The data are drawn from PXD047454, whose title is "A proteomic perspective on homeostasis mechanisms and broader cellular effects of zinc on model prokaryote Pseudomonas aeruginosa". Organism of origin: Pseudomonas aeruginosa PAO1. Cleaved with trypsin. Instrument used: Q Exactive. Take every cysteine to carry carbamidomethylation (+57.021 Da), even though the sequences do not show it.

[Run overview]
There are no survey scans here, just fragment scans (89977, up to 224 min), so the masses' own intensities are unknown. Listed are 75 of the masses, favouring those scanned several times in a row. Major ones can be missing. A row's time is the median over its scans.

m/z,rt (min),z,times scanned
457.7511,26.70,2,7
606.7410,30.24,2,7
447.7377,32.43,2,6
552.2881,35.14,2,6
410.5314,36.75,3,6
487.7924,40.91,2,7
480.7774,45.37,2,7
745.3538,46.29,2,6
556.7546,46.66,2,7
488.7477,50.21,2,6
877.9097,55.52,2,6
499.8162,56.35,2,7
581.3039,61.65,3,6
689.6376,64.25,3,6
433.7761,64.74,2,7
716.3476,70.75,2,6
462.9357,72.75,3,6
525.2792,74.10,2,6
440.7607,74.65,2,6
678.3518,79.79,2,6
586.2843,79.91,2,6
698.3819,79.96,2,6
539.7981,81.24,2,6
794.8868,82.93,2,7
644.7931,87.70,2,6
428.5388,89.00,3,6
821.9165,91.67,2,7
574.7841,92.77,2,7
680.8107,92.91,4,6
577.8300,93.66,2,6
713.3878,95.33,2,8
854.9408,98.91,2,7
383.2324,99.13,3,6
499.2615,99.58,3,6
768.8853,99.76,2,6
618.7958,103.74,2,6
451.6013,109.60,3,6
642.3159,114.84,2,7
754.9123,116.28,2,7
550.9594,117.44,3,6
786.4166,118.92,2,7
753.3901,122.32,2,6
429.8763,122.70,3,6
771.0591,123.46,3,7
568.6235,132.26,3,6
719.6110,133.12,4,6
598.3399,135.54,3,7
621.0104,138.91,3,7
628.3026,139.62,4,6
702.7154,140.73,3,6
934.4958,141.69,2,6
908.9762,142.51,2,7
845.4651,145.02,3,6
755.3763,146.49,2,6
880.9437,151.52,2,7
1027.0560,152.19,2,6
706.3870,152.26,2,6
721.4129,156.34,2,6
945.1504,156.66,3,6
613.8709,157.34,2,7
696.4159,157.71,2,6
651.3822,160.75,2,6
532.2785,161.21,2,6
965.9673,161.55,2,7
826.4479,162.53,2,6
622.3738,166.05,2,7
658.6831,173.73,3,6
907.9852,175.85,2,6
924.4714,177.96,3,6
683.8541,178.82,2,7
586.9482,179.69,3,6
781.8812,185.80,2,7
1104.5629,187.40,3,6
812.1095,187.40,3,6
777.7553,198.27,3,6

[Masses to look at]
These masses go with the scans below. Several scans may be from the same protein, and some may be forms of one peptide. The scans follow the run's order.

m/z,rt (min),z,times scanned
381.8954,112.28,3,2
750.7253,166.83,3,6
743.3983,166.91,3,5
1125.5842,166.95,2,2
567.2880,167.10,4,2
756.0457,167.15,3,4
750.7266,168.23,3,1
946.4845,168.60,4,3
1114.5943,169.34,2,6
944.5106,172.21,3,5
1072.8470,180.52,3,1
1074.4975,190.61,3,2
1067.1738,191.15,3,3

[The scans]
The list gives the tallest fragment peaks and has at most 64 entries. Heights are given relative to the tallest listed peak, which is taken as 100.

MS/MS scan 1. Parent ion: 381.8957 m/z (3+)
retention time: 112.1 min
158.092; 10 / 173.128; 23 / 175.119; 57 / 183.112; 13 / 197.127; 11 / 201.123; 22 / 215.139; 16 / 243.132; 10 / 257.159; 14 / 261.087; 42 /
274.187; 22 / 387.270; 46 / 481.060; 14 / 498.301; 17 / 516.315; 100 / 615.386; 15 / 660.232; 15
Putative peptide: VTVQSLEIVR
ID confidence: 99%
Fragment assignments: 158.092 (y1-NH3+) | 173.128 (a2+) | 175.119 (y1+) | 183.112 (b2-H2O+) | 201.123 (b2+) | 215.139 (int LE-CO) | 243.132 (int LE) | 257.159 (y2-NH3+) | 274.187 (y2+) | 387.270 (y3+) | 498.301 (y4-H2O+) | 516.315 (y4+)

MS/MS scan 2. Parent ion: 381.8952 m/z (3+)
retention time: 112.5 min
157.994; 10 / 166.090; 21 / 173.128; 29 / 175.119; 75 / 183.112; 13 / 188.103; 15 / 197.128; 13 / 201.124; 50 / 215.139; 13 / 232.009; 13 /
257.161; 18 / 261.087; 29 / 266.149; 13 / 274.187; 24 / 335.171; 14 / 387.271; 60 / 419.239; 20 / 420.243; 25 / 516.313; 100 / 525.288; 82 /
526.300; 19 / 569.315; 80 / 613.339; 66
Same precursor as scan 1 and at about the same time. The peaks in common include scan 1's b2+, y1+, y2+, y3+ and y4+.
Putative peptide: VTVQSLEIVR
ID confidence: 98%
Fragment assignments: 173.128 (a2+) | 175.119 (y1+) | 183.112 (b2-H2O+) | 201.124 (b2+) | 257.161 (y2-NH3+) | 274.187 (y2+) | 387.271 (y3+) | 516.313 (y4+)

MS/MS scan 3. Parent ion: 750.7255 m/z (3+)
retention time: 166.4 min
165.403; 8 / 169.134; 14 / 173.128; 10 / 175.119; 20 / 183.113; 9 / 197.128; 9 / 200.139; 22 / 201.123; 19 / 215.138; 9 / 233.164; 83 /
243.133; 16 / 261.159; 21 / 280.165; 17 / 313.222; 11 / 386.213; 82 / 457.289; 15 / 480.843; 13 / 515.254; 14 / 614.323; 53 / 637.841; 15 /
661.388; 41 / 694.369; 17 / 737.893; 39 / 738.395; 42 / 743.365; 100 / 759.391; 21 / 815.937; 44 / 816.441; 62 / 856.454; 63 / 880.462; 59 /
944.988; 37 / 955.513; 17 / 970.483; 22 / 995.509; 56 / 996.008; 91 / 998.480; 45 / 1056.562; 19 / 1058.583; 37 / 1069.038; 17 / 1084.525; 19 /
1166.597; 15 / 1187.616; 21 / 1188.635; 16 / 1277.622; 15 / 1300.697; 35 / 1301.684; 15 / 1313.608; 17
Putative peptide: unidentified

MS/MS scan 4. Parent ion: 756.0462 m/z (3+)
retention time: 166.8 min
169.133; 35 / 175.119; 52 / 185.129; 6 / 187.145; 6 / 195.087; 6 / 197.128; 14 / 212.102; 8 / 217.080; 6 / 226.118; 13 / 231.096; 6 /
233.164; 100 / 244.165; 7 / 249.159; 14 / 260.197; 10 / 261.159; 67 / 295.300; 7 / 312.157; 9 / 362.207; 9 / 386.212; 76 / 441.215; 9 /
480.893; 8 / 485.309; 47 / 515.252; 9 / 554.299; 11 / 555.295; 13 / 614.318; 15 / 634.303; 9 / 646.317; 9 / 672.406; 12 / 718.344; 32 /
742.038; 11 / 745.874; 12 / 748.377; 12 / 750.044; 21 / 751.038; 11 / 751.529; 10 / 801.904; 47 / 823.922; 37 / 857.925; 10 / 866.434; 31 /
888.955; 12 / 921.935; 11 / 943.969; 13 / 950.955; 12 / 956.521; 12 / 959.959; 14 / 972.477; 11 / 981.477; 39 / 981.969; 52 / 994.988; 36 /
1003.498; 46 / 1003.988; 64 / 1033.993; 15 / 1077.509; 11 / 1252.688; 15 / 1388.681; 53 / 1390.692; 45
Putative peptide: IFTEEGVSIPVTVIEVEPNR with a calcium ion in place of two protons (+37.947 Da); the site is not settled
ID confidence: 40%
Fragment assignments: 175.119 (y1+) | 233.164 (a2+) | 261.159 (b2+) | 362.207 (b3+) | 386.212 (y3+) | 515.252 (y4+) | 614.318 (y5+) | 745.874 (y13++) | 750.044 (precursor-H2O+++) | 823.922 (y15++) | 943.969 (y17-H2O++) | 994.988 (y18-NH3++) | 1003.498 (y18++) | 1077.509 (y9-NH3+)

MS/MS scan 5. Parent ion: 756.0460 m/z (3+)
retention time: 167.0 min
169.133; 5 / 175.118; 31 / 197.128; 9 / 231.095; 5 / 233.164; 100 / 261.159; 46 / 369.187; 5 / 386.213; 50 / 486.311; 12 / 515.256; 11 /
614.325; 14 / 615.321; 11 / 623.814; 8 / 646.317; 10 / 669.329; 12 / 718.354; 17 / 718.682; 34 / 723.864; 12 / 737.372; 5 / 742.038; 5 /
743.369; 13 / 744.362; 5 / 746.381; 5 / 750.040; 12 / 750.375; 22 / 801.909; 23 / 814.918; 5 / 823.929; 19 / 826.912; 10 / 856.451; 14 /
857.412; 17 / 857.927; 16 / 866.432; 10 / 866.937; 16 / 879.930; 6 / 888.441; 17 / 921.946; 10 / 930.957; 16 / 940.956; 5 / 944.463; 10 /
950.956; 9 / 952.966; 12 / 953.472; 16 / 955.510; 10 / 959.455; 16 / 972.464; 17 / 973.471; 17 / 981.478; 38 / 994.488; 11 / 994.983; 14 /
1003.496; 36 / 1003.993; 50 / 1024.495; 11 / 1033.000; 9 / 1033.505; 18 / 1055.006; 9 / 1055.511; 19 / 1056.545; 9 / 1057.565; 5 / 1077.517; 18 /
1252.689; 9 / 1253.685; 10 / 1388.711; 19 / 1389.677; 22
Putative peptide: IFTEEGVSIPVTVIEVEPNR plus a calcium ion in place of two protons (+37.947 Da), site not determined
ID confidence: 90%
Fragment assignments: 169.133 (int PV-CO) | 175.118 (y1+) | 197.128 (int PV) | 231.095 (int TE) | 233.164 (a2+) | 261.159 (b2+) | 369.187 (y3-NH3+) | 386.213 (y3+) | 515.256 (y4+) | 614.325 (y5+) | 669.329 (y18+++) | 718.354 (y19+++) | 718.682 (y19+++ M+1) | 743.369 (y6+) | 750.040 (precursor-H2O+++) | 750.375 (precursor-NH3+++) | 856.451 (y7+) | 879.930 (y16-NH3++) | 888.441 (y16++) | 952.966 (y17++) | 953.472 (y17++ M+1) | 955.510 (y8+) | 994.488 (y18-H2O++) | 994.983 (y18-NH3++) | 1003.496 (y18++) | 1003.993 (y18++ M+1) | 1252.689 (y11+) | 1253.685 (y11+ M+1)

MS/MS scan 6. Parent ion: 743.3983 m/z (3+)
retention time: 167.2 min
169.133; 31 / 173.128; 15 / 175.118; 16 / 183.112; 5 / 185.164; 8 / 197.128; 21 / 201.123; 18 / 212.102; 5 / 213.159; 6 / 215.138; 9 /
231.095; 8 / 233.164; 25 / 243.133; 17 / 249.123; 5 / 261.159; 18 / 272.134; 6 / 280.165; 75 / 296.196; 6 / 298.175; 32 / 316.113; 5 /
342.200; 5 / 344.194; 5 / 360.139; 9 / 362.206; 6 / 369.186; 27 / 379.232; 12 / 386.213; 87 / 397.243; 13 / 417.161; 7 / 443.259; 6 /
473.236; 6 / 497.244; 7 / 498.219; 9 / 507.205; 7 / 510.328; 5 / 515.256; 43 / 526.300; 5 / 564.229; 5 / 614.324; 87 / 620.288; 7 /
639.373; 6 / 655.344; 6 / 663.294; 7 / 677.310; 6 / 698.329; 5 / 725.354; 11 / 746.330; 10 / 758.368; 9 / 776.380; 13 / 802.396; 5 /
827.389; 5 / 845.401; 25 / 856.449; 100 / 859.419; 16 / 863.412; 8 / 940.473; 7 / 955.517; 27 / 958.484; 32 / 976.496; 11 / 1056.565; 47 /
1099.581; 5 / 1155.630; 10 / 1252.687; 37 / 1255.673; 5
Compared with scan 5, this peptide measures about 37.94 Da lighter. Recurring here: scan 5's b2+, y1+, y3+, y4+, y5+, y7+, y8+ and y11+.
Putative peptide: IFTEEGVSIPVTVIEVEPNR
ID confidence: 99%
Fragment assignments: 169.133 (int PV-CO) | 173.128 (int SI-CO) | 175.118 (y1+) | 183.112 (int SI-H2O) | 185.164 (int VI-CO) | 197.128 (int PV) | 201.123 (int SI) | 212.102 (int PN) | 213.159 (int VI) | 215.138 (int IE-CO) | 231.095 (int TE) | 233.164 (a2+) | 243.133 (int IE) | 249.123 (y4-H2O++) | 261.159 (b2+) | 272.134 (y2-NH3+) | 280.165 (int SIP-H2O) | 298.175 (int SIP) | 316.113 (int EEG) | 342.200 (int VIE) | 344.194 (b3-H2O+) | 360.139 (int TEE) | 362.206 (b3+) | 369.186 (y3-NH3+) | 386.213 (y3+) | 397.243 (int VSIP) | 417.161 (int TEEG) | 473.236 (b4-H2O+) | 497.244 (y4-H2O+) | 507.205 (int FTEE) | 510.328 (int PVTVI) | 515.256 (y4+) | 614.324 (y5+) | 620.288 (b5+) | 639.373 (int PVTVIE) | 677.310 (b6+) | 725.354 (y6-H2O+) | 758.368 (b7-H2O+) | 776.380 (b7+) | 845.401 (b8-H2O+) | 856.449 (y7+) | 863.412 (b8+) | 955.517 (y8+) | 958.484 (b9-H2O+) | 976.496 (b9+) | 1056.565 (y9+) | 1155.630 (y10+) | 1252.687 (y11+)

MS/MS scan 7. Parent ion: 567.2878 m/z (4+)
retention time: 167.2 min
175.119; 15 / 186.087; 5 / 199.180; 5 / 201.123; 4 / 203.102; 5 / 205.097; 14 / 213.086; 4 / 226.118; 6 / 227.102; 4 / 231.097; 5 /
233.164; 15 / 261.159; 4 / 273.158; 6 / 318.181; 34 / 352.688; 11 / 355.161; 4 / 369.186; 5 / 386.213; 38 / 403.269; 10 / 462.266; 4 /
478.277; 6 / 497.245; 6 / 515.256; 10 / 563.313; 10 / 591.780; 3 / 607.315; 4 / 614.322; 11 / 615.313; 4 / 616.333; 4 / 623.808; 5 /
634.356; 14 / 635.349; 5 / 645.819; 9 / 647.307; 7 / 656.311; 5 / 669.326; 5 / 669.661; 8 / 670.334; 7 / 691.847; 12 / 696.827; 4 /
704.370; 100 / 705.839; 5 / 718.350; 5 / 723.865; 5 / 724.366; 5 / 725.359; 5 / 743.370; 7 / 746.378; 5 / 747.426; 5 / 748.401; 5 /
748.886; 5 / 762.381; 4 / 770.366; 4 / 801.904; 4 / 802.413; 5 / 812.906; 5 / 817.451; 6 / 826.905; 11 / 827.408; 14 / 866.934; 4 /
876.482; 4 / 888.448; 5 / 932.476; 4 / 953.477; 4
Putative peptide: IFTEEGVSIPVTVIEVEPNR plus a calcium ion in place of two protons (+37.947 Da), site not determined
ID confidence: 40%
Fragment assignments: 175.119 (y1+) | 233.164 (a2+) | 261.159 (b2+) | 369.186 (y3-NH3+) | 386.213 (y3+) | 497.245 (y4-H2O+) | 515.256 (y4+) | 614.322 (y5+) | 645.819 (y11++) | 888.448 (y16++)

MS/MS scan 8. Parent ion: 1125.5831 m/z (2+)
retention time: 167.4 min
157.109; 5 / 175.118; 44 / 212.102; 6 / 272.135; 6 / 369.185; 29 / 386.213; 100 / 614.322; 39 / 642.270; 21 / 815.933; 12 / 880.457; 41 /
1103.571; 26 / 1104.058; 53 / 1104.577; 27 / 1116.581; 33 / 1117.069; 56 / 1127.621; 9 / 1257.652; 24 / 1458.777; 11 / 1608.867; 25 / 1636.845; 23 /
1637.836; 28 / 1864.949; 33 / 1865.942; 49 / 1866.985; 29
Putative peptide: IFTEEGVSIPVTVIEVEPNR and a sodium ion in place of a proton (+21.982 Da), position not fixed by the fragments
ID confidence: 40%
Fragment assignments: 157.109 (y1-H2O+) | 175.118 (y1+) | 212.102 (int PN) | 272.135 (y2-NH3+) | 369.185 (y3-NH3+) | 386.213 (y3+) | 614.322 (y5+) | 642.270 (b5+) | 1116.581 (precursor-H2O++) | 1117.069 (precursor-NH3++) | 1608.867 (y15+) | 1636.845 (b15+) | 1637.836 (b15+ M+1) | 1864.949 (b17+) | 1865.942 (b17+ M+1)

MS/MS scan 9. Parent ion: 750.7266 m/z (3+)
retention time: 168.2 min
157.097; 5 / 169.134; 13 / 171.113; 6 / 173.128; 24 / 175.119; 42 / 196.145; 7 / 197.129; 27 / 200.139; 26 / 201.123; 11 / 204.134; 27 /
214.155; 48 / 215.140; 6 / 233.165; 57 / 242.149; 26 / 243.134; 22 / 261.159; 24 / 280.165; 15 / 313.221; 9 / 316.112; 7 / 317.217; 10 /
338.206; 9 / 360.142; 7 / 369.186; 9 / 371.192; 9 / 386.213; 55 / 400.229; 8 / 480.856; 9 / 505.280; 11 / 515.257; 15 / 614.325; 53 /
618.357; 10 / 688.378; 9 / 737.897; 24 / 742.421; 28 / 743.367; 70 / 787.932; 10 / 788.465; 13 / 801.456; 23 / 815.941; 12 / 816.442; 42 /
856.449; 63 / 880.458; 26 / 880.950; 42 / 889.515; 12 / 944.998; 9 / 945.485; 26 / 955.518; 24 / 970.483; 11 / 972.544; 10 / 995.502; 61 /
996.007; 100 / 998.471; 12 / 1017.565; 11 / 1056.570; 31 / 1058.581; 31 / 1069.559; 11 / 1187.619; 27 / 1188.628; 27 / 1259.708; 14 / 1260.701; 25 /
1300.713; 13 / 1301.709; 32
Putative peptide: no confident match

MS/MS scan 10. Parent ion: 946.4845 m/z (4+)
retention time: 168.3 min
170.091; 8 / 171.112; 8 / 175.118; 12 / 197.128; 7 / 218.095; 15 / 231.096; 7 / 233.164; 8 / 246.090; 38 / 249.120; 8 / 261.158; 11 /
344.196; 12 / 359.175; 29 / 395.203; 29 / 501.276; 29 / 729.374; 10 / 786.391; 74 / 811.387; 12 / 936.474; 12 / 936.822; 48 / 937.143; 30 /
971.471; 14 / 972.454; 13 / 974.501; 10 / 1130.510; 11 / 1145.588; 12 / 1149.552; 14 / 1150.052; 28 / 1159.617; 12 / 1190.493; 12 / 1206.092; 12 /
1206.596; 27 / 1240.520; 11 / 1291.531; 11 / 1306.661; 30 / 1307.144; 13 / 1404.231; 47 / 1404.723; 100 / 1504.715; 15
Putative peptide: IFTEEGVSIPVTVIEVEPNRVTQFKTEETDGYR
ID confidence: 60%
Fragment assignments: 175.118 (y1+) | 233.164 (a2+) | 261.158 (b2+) | 344.196 (b3-H2O+) | 395.203 (y3+) | 936.474 (y24+++) | 1149.552 (y19++) | 1150.052 (y19++ M+1) | 1206.092 (y20++) | 1206.596 (y20++ M+1)

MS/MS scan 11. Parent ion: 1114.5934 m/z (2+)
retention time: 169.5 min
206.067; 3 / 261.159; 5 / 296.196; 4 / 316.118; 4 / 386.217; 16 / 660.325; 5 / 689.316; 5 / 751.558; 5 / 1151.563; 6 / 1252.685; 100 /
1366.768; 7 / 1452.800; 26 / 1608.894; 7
The same neutral mass as scan 6, at another charge, but 2 min later. Shared peaks include that scan's b2+, y3+ and y11+.
Putative peptide: IFTEEGVSIPVTVIEVEPNR
ID confidence: 90%
Fragment assignments: 261.159 (b2+) | 386.217 (y3+) | 1252.685 (y11+) | 1452.800 (y13+) | 1608.894 (y15+)

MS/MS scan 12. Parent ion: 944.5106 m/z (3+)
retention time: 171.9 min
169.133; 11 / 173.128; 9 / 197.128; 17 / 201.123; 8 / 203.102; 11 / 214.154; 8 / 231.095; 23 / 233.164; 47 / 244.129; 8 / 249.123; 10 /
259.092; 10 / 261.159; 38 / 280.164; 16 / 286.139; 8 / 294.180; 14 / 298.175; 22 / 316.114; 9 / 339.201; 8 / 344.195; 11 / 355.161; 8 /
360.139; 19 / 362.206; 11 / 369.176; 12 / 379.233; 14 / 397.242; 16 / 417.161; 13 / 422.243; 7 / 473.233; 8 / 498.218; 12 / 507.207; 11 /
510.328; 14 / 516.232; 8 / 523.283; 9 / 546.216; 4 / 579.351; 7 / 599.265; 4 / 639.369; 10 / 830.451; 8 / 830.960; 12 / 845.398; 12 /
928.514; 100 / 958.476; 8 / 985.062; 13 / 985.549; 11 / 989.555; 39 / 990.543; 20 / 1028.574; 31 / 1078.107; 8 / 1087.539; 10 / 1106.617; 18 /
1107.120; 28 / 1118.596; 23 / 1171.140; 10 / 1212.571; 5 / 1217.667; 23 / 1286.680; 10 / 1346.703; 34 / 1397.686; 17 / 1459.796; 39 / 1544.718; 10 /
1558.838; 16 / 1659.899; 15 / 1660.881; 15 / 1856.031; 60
Relative to scan 6, this peptide measures about 603.34 Da heavier. The peaks in common include that scan's b2+ and b3+. Shifted by that mass: scan 6's y3+ to 989.555 (y8+ here), y4+ to 1118.596 (y9+ here), y5+ to 1217.667 (y10+ here), y7+ to 1459.796 (y12+ here), y8+ to 1558.838 (y13+ here).
Putative peptide: IFTEEGVSIPVTVIEVEPNRVTQFK
ID confidence: 99%
Fragment assignments: 169.133 (int PV-CO) | 173.128 (int SI-CO) | 197.128 (int PV) | 201.123 (int SI) | 203.102 (int TE-CO) | 231.095 (int TE) | 233.164 (a2+) | 244.129 (int GVS) | 249.123 (int FT) | 259.092 (int EE) | 261.159 (b2+) | 280.164 (int SIP-H2O) | 286.139 (int EGV) | 294.180 (y2+) | 298.175 (int SIP) | 316.114 (int EEG) | 344.195 (b3-H2O+) | 360.139 (int TEE) | 362.206 (b3+) | 397.242 (int VSIP) | 417.161 (int TEEG) | 422.243 (y3+) | 473.233 (b4-H2O+) | 507.207 (int FTEE) | 510.328 (int PVTVI) | 523.283 (y4+) | 639.369 (int PVTVIE) | 830.451 (y14++) | 830.960 (y14++ M+1) | 845.398 (b8-H2O+) | 928.514 (y16++) | 958.476 (b9-H2O+) | 985.062 (y17++) | 989.555 (y8+) | 1028.574 (y18++) | 1078.107 (y19++) | 1106.617 (y20++) | 1107.120 (y20++ M+1) | 1118.596 (y9+) | 1171.140 (y21++) | 1217.667 (y10+) | 1346.703 (y11+) | 1459.796 (y12+) | 1558.838 (y13+) | 1659.899 (y14+) | 1856.031 (y16+)

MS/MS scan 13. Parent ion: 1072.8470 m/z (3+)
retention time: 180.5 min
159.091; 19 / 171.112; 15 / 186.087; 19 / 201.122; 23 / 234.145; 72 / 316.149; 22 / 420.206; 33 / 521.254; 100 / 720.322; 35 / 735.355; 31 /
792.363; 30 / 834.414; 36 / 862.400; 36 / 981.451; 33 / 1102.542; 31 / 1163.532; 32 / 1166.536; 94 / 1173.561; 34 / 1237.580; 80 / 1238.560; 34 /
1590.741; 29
Putative peptide: LGEEQYAAGDQITVDLFQAGQM[Oxidation]VDVTGESK at M+1
ID confidence: 90%
Fragment assignments: 171.112 (b2+) | 186.087 (int GQ) | 201.122 (int TV) | 234.145 (y2+) | 316.149 (int TVD) | 420.206 (y4+) | 521.254 (y5+) | 720.322 (b6+) | 735.355 (y7+) | 834.414 (y8+) | 862.400 (b8+) | 981.451 (y9+) | 1102.542 (y11-CH4SO+) | 1166.536 (y11+) | 1237.580 (y12+) | 1590.741 (b15+)

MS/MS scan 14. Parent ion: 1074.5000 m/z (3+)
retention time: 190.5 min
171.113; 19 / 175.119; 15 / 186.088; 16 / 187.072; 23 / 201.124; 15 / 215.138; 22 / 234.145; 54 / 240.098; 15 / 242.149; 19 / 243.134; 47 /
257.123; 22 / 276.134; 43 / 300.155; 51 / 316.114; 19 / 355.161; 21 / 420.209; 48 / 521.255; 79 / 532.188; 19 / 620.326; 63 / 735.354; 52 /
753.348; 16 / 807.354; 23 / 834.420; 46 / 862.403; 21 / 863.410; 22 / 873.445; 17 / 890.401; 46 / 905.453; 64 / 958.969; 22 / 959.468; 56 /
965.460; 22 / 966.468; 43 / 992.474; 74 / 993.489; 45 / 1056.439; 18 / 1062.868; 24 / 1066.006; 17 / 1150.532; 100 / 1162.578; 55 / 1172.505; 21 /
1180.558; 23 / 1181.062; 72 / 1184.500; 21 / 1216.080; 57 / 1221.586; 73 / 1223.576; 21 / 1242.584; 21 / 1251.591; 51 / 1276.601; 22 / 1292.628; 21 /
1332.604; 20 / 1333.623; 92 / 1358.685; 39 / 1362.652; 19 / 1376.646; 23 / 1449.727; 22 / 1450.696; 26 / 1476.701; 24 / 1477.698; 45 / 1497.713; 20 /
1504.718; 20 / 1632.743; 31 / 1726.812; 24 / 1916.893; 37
Putative peptide: LGEEQYAAGDQITVDLFQAGQMVDVTGESK with a sodium ion in place of a proton (+21.982 Da); the site is not settled
ID confidence: 90%
Fragment assignments: 171.113 (b2+) | 234.145 (y2+) | 257.123 (int QAG) | 300.155 (b3+) | 316.114 (int GEE) | 420.209 (y4+) | 521.255 (y5+) | 620.326 (y6+) | 735.354 (y7+) | 834.420 (y8+) | 862.403 (b8+) | 863.410 (b8+ M+1) | 965.460 (y9+) | 1056.439 (b10+) | 1150.532 (y11+) | 1180.558 (y22++) | 1184.500 (b11+) | 1216.080 (y23++) | 1221.586 (y12+) | 1242.584 (y24-H2O++) | 1251.591 (y24++) | 1332.604 (y13-NH3+) | 1497.713 (b14+)

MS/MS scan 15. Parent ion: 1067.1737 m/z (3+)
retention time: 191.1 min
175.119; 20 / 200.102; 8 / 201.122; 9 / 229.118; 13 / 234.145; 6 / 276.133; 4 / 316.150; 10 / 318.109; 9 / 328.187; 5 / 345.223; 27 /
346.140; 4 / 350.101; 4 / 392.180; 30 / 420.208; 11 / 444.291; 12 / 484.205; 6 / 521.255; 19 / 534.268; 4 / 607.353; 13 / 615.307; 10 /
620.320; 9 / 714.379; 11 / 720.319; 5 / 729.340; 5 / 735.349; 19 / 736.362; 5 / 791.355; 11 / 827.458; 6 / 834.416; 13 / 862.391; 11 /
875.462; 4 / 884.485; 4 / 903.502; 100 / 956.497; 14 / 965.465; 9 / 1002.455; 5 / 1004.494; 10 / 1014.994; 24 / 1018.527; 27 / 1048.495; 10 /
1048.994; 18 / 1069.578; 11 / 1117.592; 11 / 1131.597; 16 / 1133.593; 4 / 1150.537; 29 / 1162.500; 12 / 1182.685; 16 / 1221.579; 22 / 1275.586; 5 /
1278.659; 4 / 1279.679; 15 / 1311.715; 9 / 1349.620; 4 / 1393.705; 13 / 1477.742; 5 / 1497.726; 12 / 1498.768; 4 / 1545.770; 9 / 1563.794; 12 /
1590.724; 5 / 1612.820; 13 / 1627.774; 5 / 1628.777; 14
Relative to scan 14, the neutral mass is about 21.98 Da lighter. The peaks in common include that scan's y4+, y5+, y6+, y7+, y8+, y9+, y11+ and y12+. Shifted by that mass: scan 14's b11+ to 1162.500.
Putative peptide: LGEEQYAAGDQITVDLFQAGQMVDVTGESK
ID confidence: 99%
Fragment assignments: 200.102 (int AAG) | 234.145 (y2+) | 316.150 (int TVD) | 328.187 (int VDL) | 346.140 (int MVD) | 420.208 (y4+) | 521.255 (y5+) | 620.320 (y6+) | 720.319 (b6+) | 735.349 (y7+) | 791.355 (b7+) | 834.416 (y8+) | 862.391 (b8+) | 965.465 (y9+) | 1150.537 (y11+) | 1162.500 (b11+) | 1221.579 (y12+) | 1275.586 (b12+) | 1349.620 (y13+) | 1590.724 (b15+)

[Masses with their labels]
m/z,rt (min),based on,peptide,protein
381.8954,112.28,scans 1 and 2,VTVQSLEIVR,rplC
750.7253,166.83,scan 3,not assigned,-
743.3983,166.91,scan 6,IFTEEGVSIPVTVIEVEPNR,rplC
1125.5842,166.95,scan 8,"IFTEEGVSIPVTVIEVEPNR and a sodium ion in place of a proton (+21.982 Da), position not fixed by the fragments (only a guess)","rplC, if the peptide is right"
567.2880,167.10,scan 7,"IFTEEGVSIPVTVIEVEPNR and a calcium ion in place of two protons (+37.947 Da), position not fixed by the fragments (only a guess)","rplC, if the peptide is right"
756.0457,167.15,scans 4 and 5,"IFTEEGVSIPVTVIEVEPNR plus a calcium ion in place of two protons (+37.947 Da), site not determined",rplC
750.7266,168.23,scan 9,not assigned,-
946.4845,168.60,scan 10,IFTEEGVSIPVTVIEVEPNRVTQFKTEETDGYR (uncertain),"rplC, if the peptide is right"
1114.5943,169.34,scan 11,IFTEEGVSIPVTVIEVEPNR,rplC
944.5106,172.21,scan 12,IFTEEGVSIPVTVIEVEPNRVTQFK,rplC
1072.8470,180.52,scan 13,LGEEQYAAGDQITVDLFQAGQM[Oxidation]VDVTGESK at M+1,rplC
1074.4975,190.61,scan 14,"LGEEQYAAGDQITVDLFQAGQMVDVTGESK and a sodium ion in place of a proton (+21.982 Da), position not fixed by the fragments",rplC
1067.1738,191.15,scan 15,LGEEQYAAGDQITVDLFQAGQMVDVTGESK,rplC

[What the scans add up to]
- Scans 1, 2, 5, 6, 11, 12, 13, 14 and 15: 4 peptides of Large ribosomal subunit protein uL3 (rplC, Q9HWD5). These scans cover residues 15-39, 85-114 and 170-179 of its 211 residues. Scans 4, 7, 8 and 10 may belong here too.